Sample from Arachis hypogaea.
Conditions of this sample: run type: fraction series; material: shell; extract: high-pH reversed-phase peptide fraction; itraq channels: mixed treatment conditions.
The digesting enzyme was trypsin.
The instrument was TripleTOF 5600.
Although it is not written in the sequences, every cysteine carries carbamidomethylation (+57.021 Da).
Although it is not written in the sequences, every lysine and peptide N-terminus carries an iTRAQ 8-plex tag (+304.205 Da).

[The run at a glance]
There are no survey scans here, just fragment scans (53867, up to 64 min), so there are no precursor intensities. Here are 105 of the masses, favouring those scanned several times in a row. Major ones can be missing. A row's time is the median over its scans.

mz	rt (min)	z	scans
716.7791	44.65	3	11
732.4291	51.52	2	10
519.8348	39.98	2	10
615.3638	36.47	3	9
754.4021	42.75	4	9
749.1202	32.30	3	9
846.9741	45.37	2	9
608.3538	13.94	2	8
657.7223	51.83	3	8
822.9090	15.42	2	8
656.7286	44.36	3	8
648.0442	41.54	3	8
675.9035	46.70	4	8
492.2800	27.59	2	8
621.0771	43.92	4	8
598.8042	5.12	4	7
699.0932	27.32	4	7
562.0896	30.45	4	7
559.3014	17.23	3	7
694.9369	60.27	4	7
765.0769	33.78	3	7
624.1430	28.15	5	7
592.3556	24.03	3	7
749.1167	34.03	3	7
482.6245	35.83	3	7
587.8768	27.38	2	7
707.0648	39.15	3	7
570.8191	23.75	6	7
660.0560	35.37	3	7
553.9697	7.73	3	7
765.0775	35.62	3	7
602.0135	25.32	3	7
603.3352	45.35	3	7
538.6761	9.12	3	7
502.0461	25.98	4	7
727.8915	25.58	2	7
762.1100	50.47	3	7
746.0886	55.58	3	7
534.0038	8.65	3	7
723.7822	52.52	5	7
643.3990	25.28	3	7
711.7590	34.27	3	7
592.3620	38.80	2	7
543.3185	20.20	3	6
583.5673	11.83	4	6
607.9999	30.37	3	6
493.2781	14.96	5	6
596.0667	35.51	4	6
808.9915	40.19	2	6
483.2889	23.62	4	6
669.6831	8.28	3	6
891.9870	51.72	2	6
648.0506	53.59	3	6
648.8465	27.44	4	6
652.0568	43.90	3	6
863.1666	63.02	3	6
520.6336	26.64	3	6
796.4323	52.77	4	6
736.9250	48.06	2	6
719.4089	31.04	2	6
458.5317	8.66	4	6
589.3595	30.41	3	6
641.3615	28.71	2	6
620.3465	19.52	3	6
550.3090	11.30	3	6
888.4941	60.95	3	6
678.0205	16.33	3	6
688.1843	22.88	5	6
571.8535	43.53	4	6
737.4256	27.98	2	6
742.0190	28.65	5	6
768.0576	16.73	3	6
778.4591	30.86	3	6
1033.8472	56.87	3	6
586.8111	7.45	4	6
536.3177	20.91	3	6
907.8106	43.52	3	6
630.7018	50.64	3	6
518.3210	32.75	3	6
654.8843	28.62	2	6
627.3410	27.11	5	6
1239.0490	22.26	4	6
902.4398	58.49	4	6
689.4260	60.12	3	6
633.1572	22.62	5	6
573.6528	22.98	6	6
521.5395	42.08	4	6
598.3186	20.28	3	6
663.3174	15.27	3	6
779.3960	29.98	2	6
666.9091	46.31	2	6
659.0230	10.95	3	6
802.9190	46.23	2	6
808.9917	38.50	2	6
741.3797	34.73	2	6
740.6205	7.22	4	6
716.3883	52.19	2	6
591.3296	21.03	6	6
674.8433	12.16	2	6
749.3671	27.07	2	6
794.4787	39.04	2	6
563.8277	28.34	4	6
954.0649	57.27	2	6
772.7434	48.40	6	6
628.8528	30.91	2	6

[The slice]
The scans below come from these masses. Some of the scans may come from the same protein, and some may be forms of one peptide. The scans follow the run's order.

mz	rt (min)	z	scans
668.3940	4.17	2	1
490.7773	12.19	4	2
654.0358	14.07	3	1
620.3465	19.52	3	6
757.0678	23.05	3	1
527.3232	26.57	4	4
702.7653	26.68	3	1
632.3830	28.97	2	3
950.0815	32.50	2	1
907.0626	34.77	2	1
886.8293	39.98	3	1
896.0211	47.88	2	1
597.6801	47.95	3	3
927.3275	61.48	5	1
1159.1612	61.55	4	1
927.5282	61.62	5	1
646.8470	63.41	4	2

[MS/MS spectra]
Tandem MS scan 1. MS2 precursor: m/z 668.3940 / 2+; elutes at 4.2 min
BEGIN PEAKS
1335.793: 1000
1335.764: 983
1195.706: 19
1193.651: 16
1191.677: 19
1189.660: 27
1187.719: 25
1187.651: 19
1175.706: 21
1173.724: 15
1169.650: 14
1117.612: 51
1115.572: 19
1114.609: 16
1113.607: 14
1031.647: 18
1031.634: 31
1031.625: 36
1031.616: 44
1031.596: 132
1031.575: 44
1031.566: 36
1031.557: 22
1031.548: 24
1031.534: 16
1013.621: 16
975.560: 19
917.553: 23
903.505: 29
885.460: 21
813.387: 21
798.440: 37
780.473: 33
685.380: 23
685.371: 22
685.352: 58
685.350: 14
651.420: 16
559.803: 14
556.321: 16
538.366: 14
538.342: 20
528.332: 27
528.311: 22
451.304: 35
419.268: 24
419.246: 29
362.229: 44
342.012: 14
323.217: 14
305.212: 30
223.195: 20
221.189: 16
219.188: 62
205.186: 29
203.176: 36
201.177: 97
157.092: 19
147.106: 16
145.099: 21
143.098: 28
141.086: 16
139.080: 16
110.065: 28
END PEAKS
Ion assignments:
685.352 → b4+
362.229 → b1+
798.440 → b5+
780.473 → y4+
305.212 → whole tag
419.246 → b2+
917.553 → y5+
528.311 → a3+
885.460 → b6+
538.342 → y2+
651.420 → y3+
556.321 → b3+
Candidate: GGHELSK
Confidence in the match: 90%

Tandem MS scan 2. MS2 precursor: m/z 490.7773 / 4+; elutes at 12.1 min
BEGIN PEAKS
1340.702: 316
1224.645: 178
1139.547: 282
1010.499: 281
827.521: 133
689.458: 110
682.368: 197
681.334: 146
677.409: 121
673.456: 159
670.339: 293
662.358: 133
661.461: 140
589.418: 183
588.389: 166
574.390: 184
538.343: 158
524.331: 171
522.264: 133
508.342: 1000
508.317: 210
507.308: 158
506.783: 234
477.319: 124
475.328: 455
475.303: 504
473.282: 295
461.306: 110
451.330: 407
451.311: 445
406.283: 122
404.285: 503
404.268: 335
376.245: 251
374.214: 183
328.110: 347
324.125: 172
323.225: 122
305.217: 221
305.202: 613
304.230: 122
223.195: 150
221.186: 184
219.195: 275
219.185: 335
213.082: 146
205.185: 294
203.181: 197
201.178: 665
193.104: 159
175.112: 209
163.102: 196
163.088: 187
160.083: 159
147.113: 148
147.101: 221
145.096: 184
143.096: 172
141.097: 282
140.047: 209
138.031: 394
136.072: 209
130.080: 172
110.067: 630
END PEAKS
Ion assignments:
508.342 → y2+
451.311 → y1+
670.339 → b10++
376.245 → b1+
506.783 → b7++
574.390 → b3+
1224.645 → b9+
673.456 → b4+
Candidate: AVVVH[+15.9949]ADPDDLGK
Confidence in the match: 55%
Alternatives: AVVVHADP[+15.9949]DDLGK (confidence 5%)
These differ only in where the modification sits.

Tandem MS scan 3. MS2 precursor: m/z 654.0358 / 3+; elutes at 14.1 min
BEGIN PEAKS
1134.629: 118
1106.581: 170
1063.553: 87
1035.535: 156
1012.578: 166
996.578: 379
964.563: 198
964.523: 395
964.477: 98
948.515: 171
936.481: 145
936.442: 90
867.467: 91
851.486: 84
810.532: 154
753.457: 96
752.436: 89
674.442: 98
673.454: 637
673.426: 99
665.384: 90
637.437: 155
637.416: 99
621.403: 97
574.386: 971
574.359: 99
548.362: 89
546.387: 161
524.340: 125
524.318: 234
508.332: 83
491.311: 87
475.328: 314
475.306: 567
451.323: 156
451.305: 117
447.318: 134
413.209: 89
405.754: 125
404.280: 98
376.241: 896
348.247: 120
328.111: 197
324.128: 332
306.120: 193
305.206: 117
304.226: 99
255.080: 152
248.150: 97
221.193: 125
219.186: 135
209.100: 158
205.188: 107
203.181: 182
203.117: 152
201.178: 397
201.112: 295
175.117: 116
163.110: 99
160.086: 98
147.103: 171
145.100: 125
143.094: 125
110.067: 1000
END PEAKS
Ion assignments: -
Candidate: no confident match

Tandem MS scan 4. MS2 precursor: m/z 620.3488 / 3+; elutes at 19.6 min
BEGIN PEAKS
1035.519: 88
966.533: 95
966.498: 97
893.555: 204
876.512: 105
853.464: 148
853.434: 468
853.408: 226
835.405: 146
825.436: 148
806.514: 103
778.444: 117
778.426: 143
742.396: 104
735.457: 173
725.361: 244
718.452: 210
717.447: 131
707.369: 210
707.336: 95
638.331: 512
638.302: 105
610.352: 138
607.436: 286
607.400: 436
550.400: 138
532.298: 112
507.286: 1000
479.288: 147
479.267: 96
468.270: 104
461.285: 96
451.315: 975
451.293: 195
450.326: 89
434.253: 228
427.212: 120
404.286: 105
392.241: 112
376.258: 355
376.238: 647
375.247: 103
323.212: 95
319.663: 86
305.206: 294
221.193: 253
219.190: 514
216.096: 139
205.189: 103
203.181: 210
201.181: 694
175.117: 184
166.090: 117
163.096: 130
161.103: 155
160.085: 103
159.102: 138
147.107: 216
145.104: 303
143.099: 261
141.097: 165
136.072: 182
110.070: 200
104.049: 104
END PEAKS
Ion assignments:
507.286 → b2+
451.315 → y1+
638.331 → b3+
853.434 → b5+
607.400 → y3+
725.361 → b4+
718.452 → y4-NH3+
735.457 → y4+
479.288 → a2+
835.405 → b5-H2O+
876.512 → y6-NH3+
742.396 → y11++
806.514 → y5+
966.498 → b6+
707.336 → b4-H2O+
1035.519 → b7-H2O+
Candidate: AMMSQLSAQGVK
Confidence in the match: 99%

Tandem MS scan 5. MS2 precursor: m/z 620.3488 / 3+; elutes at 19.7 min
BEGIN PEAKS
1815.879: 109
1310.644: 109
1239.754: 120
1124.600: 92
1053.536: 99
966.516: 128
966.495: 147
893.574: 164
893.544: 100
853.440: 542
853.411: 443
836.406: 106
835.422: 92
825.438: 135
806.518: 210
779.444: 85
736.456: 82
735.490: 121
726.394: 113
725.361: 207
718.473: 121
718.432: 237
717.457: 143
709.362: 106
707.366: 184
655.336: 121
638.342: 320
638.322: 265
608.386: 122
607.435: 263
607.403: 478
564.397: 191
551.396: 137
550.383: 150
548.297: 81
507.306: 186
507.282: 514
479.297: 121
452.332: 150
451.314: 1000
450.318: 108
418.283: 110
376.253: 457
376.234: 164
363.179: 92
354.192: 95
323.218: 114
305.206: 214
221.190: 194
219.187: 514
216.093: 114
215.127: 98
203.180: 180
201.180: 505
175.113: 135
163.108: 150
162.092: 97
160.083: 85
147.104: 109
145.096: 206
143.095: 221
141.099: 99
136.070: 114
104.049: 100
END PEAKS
The same precursor as scan 4 and at about the same time. Shared peaks include that scan's b2+, b3+, b4+, b6+, y1+, y3+ and y5+.
Ion assignments:
451.314 → y1+
507.282 → b2+
607.403 → y3+
376.253 → b1+
853.411 → b5+
638.322 → b3+
718.432 → y4-NH3+
806.518 → y5+
725.361 → b4+
707.366 → b4-H2O+
550.383 → y2+
717.457 → y4-H2O+
966.516 → b6+
479.297 → a2+
836.406 → b5-NH3+
893.544 → y6+
1053.536 → b7+
835.422 → b5-H2O+
Candidate: AMMSQLSAQGVK
Confidence in the match: 99%

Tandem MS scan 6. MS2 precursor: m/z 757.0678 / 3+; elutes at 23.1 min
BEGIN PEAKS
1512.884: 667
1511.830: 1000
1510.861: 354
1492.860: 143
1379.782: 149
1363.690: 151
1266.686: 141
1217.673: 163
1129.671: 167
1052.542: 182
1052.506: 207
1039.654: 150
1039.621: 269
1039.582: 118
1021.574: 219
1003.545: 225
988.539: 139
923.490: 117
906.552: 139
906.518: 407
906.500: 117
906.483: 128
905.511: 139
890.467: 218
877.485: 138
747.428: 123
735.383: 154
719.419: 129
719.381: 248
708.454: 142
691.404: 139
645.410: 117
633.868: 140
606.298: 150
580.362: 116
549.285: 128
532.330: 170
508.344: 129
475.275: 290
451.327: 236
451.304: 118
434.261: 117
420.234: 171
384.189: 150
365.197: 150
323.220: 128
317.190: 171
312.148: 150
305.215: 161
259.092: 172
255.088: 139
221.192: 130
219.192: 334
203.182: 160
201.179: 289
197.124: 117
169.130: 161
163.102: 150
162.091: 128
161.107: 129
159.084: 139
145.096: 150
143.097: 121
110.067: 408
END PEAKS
Ion assignments:
906.518 → y5+
719.381 → b4+
1003.545 → y6-H2O+
1052.506 → b6+
1217.673 → y8+
305.215 → whole tag
606.298 → b3+
549.285 → b2+
434.261 → b1+
580.362 → y2+
Candidate: EDGLWM[+15.9949]PVDPQTEK
Confidence in the match: 90%

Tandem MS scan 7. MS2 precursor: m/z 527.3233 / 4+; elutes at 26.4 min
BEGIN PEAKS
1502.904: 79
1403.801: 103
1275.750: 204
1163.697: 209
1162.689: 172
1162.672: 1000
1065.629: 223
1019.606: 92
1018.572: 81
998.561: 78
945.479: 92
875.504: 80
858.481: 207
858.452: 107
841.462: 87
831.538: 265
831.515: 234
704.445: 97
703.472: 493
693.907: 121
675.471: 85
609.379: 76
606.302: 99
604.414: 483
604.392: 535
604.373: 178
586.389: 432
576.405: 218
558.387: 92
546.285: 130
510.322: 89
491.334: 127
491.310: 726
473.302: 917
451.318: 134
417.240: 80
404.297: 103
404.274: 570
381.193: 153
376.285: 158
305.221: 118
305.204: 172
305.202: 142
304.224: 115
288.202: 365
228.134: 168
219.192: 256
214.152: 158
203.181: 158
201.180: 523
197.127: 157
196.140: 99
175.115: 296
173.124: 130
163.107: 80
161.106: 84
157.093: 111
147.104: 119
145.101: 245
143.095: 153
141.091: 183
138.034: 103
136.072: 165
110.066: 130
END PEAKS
Ion assignments:
1162.672 → y7+
473.302 → b2-H2O+
491.310 → b2+
404.274 → b1+
604.392 → b3+
703.472 → b4+
586.389 → b3-H2O+
288.202 → y2+
175.115 → y1+
831.515 → b5+
1065.629 → y6+
576.405 → a3+
1275.750 → y8+
228.134 → internal VQ
376.285 → a1+
546.285 → y4+
693.907 → y9-NH3++
1403.801 → y9+
675.471 → a4+
417.240 → y3+
1502.904 → y10+
Candidate: VSLVQIPSKEELR
Confidence in the match: 99%

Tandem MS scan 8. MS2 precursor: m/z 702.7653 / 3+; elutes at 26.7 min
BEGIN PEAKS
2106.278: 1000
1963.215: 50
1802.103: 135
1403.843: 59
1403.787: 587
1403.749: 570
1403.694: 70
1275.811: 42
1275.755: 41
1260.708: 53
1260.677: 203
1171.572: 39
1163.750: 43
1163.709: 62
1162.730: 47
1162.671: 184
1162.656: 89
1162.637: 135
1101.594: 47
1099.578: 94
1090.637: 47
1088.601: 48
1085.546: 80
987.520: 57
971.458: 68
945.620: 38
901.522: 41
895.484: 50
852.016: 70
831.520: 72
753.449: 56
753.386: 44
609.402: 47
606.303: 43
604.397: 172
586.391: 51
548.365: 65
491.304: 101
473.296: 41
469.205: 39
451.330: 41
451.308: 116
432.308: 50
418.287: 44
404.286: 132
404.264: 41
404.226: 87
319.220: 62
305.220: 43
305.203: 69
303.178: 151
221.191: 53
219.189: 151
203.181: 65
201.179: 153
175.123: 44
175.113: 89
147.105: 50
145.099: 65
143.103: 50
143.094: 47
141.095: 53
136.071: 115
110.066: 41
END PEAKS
The same neutral mass as scan 7, at another charge and at about the same time. The peaks in common include that scan's b2+, b3+, b5+, y7+ and y8+.
Ion assignments:
2106.278 → p+
1162.671 → y7+
604.397 → b3+
404.286 → b1+
491.304 → b2+
831.520 → b5+
852.016 → y12++
1403.843 → y9+
586.391 → b3-H2O+
901.522 → b11-NH3++
473.296 → b2-H2O+
1275.755 → y8+
Candidate: VSLVQIPSKEELR
Confidence in the match: 90%

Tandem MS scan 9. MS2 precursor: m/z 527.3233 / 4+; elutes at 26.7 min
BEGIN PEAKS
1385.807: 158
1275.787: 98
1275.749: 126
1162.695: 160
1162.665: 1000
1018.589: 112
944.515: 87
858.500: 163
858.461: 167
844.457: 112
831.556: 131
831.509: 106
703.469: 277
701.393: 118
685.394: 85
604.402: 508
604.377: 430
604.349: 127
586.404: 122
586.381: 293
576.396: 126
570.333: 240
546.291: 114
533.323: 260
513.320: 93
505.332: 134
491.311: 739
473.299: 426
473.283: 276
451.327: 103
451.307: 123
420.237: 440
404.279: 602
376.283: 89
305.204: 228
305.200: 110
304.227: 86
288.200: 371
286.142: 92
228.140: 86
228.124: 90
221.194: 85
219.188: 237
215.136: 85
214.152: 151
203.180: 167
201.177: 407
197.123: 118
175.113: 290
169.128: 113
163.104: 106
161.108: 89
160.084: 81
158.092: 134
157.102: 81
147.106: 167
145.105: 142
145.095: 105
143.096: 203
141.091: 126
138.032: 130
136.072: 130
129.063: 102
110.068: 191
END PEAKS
Same precursor as scan 7 and at about the same time. Recurring here: scan 7's b2+, b3+, b4+, b5+, y2+, y4+, y7+ and y8+.
Ion assignments:
1162.665 → y7+
491.311 → b2+
404.279 → b1+
604.402 → b3+
473.299 → b2-H2O+
288.200 → y2+
586.381 → b3-H2O+
703.469 → b4+
533.323 → y6++
1385.807 → y9-H2O+
158.092 → y1-NH3+
576.396 → a3+
1275.749 → y8+
546.291 → y4+
831.509 → b5+
376.283 → a1+
Candidate: VSLVQIPSKEELR
Confidence in the match: 99%

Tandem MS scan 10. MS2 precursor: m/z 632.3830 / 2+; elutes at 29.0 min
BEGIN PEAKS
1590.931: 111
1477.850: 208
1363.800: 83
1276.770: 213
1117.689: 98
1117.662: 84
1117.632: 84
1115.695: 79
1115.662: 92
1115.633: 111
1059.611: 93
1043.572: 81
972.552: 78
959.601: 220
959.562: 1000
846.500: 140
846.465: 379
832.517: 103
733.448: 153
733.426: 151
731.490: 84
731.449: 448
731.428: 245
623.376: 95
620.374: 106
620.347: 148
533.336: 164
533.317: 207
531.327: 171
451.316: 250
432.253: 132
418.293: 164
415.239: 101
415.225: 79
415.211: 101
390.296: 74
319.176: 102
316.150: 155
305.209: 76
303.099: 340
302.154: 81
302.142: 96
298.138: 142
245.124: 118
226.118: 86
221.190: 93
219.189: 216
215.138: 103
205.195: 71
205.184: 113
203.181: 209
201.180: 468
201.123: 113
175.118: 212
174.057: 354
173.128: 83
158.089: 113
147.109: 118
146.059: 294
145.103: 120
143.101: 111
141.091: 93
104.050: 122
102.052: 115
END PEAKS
Ion assignments:
731.449 → y7+
846.465 → y8+
175.118 → y1+
533.317 → b2+
531.327 → y5+
418.293 → b1+
316.150 → internal DSI
733.448 → b4+
620.347 → b3+
298.138 → internal DSI-H2O
432.253 → y4+
245.124 → y2-NH3+
158.089 → y1-NH3+
832.517 → b5+
319.176 → y3+
302.142 → y3-NH3+
623.376 → p-H2O++
415.225 → y4-NH3+
305.209 → whole tag
390.296 → a1+
Candidate: LDSIVLGSR
Confidence in the match: 99%

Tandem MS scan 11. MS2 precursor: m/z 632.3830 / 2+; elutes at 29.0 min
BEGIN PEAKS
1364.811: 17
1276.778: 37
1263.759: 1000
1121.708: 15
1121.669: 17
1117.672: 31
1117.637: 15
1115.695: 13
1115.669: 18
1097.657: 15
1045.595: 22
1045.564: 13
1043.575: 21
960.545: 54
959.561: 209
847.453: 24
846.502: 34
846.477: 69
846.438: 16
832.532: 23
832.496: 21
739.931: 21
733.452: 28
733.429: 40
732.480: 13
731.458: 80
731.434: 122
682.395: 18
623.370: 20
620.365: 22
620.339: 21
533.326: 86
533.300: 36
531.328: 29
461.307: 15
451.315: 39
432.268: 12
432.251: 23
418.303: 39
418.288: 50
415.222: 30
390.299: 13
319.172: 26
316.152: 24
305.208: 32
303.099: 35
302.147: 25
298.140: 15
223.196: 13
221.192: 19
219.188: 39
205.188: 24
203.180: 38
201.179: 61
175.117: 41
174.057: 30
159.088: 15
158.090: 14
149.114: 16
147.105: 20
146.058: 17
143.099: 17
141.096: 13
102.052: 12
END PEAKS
Same precursor as scan 10 and at about the same time. The peaks in common include that scan's b1+, b2+, y1+, y3+, y4+, y5+, y7+ and y8+.
Ion assignments:
1263.759 → p+
731.434 → y7+
533.326 → b2+
846.477 → y8+
175.117 → y1+
733.429 → b4+
418.303 → b1+
415.222 → y4-NH3+
531.328 → y5+
319.172 → y3+
302.147 → y3-NH3+
316.152 → internal DSI
432.251 → y4+
620.365 → b3+
832.496 → b5+
623.370 → p-H2O++
298.140 → internal DSI-H2O
158.090 → y1-NH3+
390.299 → a1+
Candidate: LDSIVLGSR
Confidence in the match: 99%

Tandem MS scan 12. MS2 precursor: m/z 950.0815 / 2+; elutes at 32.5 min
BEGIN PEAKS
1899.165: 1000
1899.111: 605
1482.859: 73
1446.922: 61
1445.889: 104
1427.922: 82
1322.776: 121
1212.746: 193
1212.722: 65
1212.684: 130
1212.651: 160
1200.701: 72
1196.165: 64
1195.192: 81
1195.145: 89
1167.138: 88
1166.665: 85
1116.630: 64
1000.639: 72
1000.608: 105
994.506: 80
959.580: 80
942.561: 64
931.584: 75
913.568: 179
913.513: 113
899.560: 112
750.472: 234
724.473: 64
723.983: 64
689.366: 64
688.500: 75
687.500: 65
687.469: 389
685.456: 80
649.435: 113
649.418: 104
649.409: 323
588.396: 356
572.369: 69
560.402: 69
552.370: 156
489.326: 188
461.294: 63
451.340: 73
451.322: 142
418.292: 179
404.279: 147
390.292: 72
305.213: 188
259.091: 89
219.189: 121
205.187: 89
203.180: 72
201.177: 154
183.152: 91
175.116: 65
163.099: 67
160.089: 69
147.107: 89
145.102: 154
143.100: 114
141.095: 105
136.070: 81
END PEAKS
Ion assignments:
687.469 → b4+
588.396 → b3+
489.326 → b2+
305.213 → whole tag
418.292 → b1+
913.568 → y5+
552.370 → y2+
451.322 → y1+
1212.684 → y8+
899.560 → b6+
1000.608 → y6+
1200.701 → b9+
560.402 → a3+
Candidate: IAVVPN[+0.9840]SLTFTK
Confidence in the match: 98%

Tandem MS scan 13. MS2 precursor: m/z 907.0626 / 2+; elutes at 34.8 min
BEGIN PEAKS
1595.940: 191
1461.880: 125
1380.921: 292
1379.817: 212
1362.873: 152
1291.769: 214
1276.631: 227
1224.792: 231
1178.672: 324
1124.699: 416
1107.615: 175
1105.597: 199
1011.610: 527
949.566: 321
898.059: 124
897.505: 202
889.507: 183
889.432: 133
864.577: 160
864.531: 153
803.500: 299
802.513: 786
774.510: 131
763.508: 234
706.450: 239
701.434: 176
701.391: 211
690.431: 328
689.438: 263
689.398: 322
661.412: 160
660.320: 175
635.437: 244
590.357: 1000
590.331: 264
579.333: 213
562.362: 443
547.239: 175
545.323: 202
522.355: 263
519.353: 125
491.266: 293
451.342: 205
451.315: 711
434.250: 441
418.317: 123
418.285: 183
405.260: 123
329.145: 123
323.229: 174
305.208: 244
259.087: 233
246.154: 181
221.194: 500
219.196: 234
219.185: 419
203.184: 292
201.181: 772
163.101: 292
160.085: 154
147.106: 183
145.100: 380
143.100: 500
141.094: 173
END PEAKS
Ion assignments:
802.513 → b5+
451.315 → y1+
1011.610 → y7+
434.250 → b1+
1124.699 → y8+
690.431 → y11++
1178.672 → b9+
949.566 → b6+
522.355 → y2+
689.438 → y4-NH3+
635.437 → y3+
763.508 → y5+
1291.769 → b10+
1107.615 → b8+
864.531 → y6+
898.059 → p-H2O++
Candidate: EGVVIFTGALAK
Confidence in the match: 99%

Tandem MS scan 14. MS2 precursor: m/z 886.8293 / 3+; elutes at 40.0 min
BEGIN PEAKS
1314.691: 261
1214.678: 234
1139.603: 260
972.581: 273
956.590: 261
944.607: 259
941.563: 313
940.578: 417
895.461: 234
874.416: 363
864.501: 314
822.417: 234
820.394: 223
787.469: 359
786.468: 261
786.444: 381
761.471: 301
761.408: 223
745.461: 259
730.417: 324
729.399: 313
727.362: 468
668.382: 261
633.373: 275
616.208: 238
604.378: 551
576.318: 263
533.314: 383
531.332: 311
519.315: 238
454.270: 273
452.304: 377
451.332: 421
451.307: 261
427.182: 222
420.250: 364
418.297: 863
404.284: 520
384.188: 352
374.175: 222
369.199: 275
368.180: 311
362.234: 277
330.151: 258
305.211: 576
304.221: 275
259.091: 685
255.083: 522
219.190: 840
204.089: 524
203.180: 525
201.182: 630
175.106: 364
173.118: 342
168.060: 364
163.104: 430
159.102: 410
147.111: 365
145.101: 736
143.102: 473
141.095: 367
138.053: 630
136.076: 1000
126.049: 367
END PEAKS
Ion assignments: -
Candidate: not identified

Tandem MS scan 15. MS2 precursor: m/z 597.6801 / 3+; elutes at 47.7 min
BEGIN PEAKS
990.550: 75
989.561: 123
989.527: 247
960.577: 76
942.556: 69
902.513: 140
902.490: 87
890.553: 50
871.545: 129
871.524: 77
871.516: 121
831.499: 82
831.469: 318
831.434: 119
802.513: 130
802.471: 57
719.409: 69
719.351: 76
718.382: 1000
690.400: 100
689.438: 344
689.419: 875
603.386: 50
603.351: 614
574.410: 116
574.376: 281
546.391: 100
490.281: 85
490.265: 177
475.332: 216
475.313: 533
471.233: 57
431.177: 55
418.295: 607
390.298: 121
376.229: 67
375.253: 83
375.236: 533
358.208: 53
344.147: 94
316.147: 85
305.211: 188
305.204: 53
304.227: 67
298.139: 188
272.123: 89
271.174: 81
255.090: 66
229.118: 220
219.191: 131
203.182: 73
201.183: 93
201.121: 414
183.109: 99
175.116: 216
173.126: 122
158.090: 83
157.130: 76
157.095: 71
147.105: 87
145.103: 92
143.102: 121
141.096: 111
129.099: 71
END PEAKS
Ion assignments:
718.382 → y6+
689.419 → b4+
603.351 → y5+
418.295 → b1+
375.236 → y3+
475.313 → b2+
831.469 → y7+
574.376 → b3+
989.527 → y9+
229.118 → internal DL
175.116 → y1+
490.265 → y4+
802.513 → b5+
390.298 → a1+
871.516 → b6-H2O+
546.391 → a3+
344.147 → internal DLD
272.123 → internal GVD
902.490 → y8+
158.090 → y1-NH3+
271.174 → y2-NH3+
960.577 → b7+
942.556 → b7-H2O+
431.177 → internal DLDS
358.208 → y3-NH3+
Candidate: LGVDLSAIDLDSIR
Confidence in the match: 99%

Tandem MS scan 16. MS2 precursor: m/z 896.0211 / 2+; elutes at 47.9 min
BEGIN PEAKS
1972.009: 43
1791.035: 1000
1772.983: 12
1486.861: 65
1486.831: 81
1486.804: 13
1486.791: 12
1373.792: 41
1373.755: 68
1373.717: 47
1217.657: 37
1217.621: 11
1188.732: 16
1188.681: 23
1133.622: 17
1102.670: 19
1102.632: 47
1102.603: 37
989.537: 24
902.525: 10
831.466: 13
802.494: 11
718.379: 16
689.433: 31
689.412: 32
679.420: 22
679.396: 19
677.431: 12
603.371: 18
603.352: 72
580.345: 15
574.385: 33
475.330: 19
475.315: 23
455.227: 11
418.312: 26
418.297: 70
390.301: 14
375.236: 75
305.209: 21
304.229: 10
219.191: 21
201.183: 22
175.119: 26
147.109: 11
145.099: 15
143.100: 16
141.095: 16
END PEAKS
Same neutral mass as scan 15, in a different charge state and at about the same time. Shared peaks include that scan's b3+, b4+, y1+, y3+, y5+, y6+, y7+ and y9+.
Ion assignments:
375.236 → y3+
603.352 → y5+
418.297 → b1+
1373.717 → y13+
1102.603 → y10+
574.385 → b3+
689.412 → b4+
175.119 → y1+
989.537 → y9+
475.315 → b2+
1188.681 → b9+
718.379 → y6+
390.301 → a1+
831.466 → y7+
1217.621 → y11+
802.494 → b5+
Candidate: LGVDLSAIDLDSIR
Confidence in the match: 99%

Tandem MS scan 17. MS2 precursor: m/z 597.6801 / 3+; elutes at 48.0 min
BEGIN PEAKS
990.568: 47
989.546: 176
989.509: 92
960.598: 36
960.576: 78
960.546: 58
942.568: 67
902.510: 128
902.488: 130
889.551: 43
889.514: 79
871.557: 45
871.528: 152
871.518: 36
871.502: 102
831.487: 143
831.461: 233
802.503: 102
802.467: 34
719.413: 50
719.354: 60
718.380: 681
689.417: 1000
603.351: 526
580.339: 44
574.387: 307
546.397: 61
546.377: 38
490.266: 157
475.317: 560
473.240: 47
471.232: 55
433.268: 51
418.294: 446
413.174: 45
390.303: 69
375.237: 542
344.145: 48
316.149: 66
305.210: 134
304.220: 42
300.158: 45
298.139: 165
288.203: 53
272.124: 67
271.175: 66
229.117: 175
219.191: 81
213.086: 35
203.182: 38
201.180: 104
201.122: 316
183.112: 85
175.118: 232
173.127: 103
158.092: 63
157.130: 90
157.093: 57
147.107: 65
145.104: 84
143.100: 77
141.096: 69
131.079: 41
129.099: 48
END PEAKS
Same precursor as scan 15 and at about the same time. The peaks in common include that scan's y1+, y3+, y4+, y5+, y6+, y7+, y8+ and y9+.
Ion assignments:
689.417 → b4+
718.380 → y6+
475.317 → b2+
375.237 → y3+
603.351 → y5+
418.294 → b1+
201.122 → internal LS
574.387 → b3+
831.461 → y7+
175.118 → y1+
229.117 → internal DL
298.139 → internal DLS-H2O
490.266 → y4+
902.488 → y8+
802.503 → b5+
989.509 → y9+
183.112 → internal LS-H2O
889.514 → b6+
960.576 → b7+
390.303 → a1+
272.124 → internal GVD
942.568 → b7-H2O+
271.175 → y2-NH3+
316.149 → internal DLS
158.092 → y1-NH3+
546.397 → a3+
288.203 → y2+
344.145 → internal DLD
473.240 → y4-NH3+
300.158 → internal AID
871.518 → b6-H2O+
Candidate: LGVDLSAIDLDSIR
Confidence in the match: 99%

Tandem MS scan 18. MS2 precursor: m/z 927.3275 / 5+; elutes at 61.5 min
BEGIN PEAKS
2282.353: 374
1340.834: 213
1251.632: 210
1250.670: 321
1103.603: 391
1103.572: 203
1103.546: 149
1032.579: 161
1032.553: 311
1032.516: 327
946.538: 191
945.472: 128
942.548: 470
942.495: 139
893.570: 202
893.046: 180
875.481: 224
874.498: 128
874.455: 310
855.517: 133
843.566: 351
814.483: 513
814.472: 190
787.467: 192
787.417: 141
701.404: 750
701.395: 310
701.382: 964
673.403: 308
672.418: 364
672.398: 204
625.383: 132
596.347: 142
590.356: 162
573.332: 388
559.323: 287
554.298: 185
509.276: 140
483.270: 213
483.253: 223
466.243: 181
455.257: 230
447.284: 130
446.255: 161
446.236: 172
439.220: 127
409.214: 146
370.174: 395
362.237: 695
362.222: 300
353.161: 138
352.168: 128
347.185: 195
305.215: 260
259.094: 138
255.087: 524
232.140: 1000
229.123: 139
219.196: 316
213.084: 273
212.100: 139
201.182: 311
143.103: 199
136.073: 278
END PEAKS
Ion assignments:
232.140 → y2+
362.237 → b1+
942.548 → b6+
370.174 → internal PGTN
573.332 → b3+
2282.353 → b16+
843.566 → internal PSILK
1032.516 → y10+
701.395 → b4+
874.455 → y8+
559.323 → y5+
136.073 → imm(Y)
305.215 → whole tag
483.253 → internal PGTNI
672.398 → y6+
1103.572 → y11+
814.472 → b5+
893.046 → b11++
446.236 → y4+
787.417 → y7+
Candidate: GPNQIQPSILKPDITAPGTNILAAYSLFASASDLLVDGR
Confidence in the match: 90%

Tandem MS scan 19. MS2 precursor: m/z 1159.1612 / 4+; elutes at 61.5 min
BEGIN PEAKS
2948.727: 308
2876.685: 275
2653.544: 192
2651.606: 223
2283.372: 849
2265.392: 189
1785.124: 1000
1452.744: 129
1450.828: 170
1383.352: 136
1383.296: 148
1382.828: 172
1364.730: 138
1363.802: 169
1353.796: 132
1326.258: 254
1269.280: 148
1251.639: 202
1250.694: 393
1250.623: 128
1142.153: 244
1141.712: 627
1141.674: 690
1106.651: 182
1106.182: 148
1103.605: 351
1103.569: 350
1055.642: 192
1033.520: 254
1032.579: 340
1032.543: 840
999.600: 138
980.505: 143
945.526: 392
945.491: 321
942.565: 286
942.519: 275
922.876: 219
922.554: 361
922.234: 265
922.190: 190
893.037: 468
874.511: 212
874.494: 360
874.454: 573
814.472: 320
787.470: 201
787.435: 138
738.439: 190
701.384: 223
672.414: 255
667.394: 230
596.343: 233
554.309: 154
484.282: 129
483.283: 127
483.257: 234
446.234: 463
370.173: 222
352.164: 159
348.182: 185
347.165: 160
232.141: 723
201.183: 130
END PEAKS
Ion assignments:
1032.543 → y10+
232.141 → y2+
1141.674 → b16++
874.454 → y8+
893.037 → b11++
446.234 → y4+
1103.569 → y11+
945.491 → y9+
814.472 → b5+
2948.727 → b23+
942.519 → b6+
672.414 → y6+
1326.258 → b20++
483.257 → internal PGTNI
596.343 → internal PGTNIL
701.384 → b4+
370.173 → internal PGTN
1055.642 → b14++
347.165 → y3+
787.435 → y7+
1250.623 → y12+
Candidate: GPNQIQPSILKPDITAPGTNILAAYSLFASASDLLVDGR with an M+1 precursor
Confidence in the match: 80%
Alternatives: GPNQIQPSILKPDITAPGTN[+0.9840]ILAAYSLFASASDLLVDGR (confidence 5%)
The extra dalton could be deamidation or an isotope peak.

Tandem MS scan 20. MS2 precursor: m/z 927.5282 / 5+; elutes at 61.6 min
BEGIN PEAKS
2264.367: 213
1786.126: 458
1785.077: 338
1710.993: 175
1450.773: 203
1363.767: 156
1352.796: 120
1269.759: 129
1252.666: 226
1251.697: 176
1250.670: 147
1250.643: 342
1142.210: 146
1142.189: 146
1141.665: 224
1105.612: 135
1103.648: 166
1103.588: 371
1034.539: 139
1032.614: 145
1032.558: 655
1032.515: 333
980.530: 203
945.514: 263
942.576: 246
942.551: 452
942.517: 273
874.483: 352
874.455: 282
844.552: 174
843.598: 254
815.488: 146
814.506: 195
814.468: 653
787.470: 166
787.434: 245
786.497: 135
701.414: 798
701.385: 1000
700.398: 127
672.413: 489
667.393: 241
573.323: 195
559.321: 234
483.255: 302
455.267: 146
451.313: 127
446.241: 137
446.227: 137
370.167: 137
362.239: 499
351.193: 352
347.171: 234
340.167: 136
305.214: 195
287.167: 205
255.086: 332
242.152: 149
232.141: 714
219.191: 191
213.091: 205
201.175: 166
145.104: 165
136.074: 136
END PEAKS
Ion assignments:
701.385 → b4+
232.141 → y2+
814.468 → b5+
362.239 → b1+
672.413 → y6+
1103.588 → y11+
1250.643 → y12+
1785.077 → b11+
1032.515 → y10+
483.255 → internal PGTNI
874.455 → y8+
942.517 → b6+
945.514 → y9+
787.434 → y7+
559.321 → y5+
347.171 → y3+
1141.665 → b16++
2264.367 → b16-H2O+
1450.773 → y14+
305.214 → whole tag
573.323 → b3+
242.152 → internal QI
446.241 → y4+
136.074 → imm(Y)
1352.796 → b10+
Candidate: GPNQIQPSILKPDITAPGTNILAAYSLFASASDLLVDGR with an M+1 precursor
Confidence in the match: 85%
Alternatives: GPNQIQPSILKPDITAPGTN[+0.9840]ILAAYSLFASASDLLVDGR (confidence 15%)
The extra dalton could be deamidation or an isotope peak.

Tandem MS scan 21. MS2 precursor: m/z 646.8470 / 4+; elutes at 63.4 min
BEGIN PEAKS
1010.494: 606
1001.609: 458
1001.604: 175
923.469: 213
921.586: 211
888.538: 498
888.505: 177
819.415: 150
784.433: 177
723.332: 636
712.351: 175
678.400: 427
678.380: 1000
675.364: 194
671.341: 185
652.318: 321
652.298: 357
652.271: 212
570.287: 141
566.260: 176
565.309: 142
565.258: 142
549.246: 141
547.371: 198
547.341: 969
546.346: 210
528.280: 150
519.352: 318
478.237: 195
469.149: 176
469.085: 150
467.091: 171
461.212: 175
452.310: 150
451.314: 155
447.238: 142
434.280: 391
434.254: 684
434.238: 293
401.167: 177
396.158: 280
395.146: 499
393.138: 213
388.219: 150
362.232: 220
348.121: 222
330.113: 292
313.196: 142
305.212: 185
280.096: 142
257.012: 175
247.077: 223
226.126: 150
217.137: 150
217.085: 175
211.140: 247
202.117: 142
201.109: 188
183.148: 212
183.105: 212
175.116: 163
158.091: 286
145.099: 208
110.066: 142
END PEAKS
Ion assignments:
678.380 → b3+
547.341 → b2+
434.254 → b1+
723.332 → y7+
1010.494 → y10+
652.298 → y6+
519.352 → a2+
330.113 → internal MDT-H2O
158.091 → y1-NH3+
348.121 → internal MDT
305.212 → whole tag
671.341 → internal PILMDT
888.505 → b5+
1001.604 → b6+
175.116 → y1+
565.258 → y5+
Candidate: EIMPILMDTLISSLASSSSER
Confidence in the match: 99%

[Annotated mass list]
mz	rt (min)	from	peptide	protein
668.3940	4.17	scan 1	GGHELSK	Superoxide dismutase [Cu-Zn] (Q1HDS7)
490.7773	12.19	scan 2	AVVVH[+15.9949]ADPDDLGK (uncertain)	Superoxide dismutase [Cu-Zn] (Q1HDS7), if the peptide is right
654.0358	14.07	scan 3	unknown	-
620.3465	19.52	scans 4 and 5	AMMSQLSAQGVK	TOG domain-containing protein (A0A445CP60)
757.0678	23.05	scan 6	EDGLWM[+15.9949]PVDPQTEK	Eukaryotic translation initiation factor 3 subunit B (A0A444X619)
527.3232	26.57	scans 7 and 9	VSLVQIPSKEELR	Eukaryotic translation initiation factor 3 subunit B (A0A444X619)
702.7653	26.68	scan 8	VSLVQIPSKEELR	Eukaryotic translation initiation factor 3 subunit B (A0A444X619)
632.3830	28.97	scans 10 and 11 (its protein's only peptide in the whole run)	LDSIVLGSR	UspA domain-containing protein (A0A445DFY6) (rests on one peptide)
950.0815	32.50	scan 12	IAVVPN[+0.9840]SLTFTK	Subtilisin-like protease (A0A444ZQI7)
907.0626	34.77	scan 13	EGVVIFTGALAK	TOG domain-containing protein (A0A445CP60)
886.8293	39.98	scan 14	unknown	-
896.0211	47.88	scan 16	LGVDLSAIDLDSIR	Eukaryotic translation initiation factor 3 subunit B (A0A444X619)
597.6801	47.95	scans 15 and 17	LGVDLSAIDLDSIR	Eukaryotic translation initiation factor 3 subunit B (A0A444X619)
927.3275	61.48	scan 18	GPNQIQPSILKPDITAPGTNILAAYSLFASASDLLVDGR	Subtilisin-like protease (A0A444ZQI7)
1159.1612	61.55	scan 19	GPNQIQPSILKPDITAPGTNILAAYSLFASASDLLVDGR with an M+1 precursor (uncertain)	Subtilisin-like protease (A0A444ZQI7)
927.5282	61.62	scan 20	GPNQIQPSILKPDITAPGTNILAAYSLFASASDLLVDGR with an M+1 precursor	Subtilisin-like protease (A0A444ZQI7)
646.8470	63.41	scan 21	EIMPILMDTLISSLASSSSER	TOG domain-containing protein (A0A445CP60)

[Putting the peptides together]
- Scans 4, 5, 13 and 21: 3 peptides of TOG domain-containing protein (Ahy_A06g027591, A0A445CP60). These scans cover residues 1310-1321, 1479-1490 and 1914-1934 of its 2713 residues.
- Scans 6, 7, 8, 9, 15, 16 and 17: 3 peptides of Eukaryotic translation initiation factor 3 subunit B (Ahy_B10g104643, A0A444X619). These scans cover residues 17-30, 94-107 and 392-404 of its 717 residues.
- Scans 12, 18, 19 and 20: 2 peptides of Subtilisin-like protease (Ahy_B04g073487, A0A444ZQI7). These scans cover residues 529-567 and 735-746 of its 792 residues.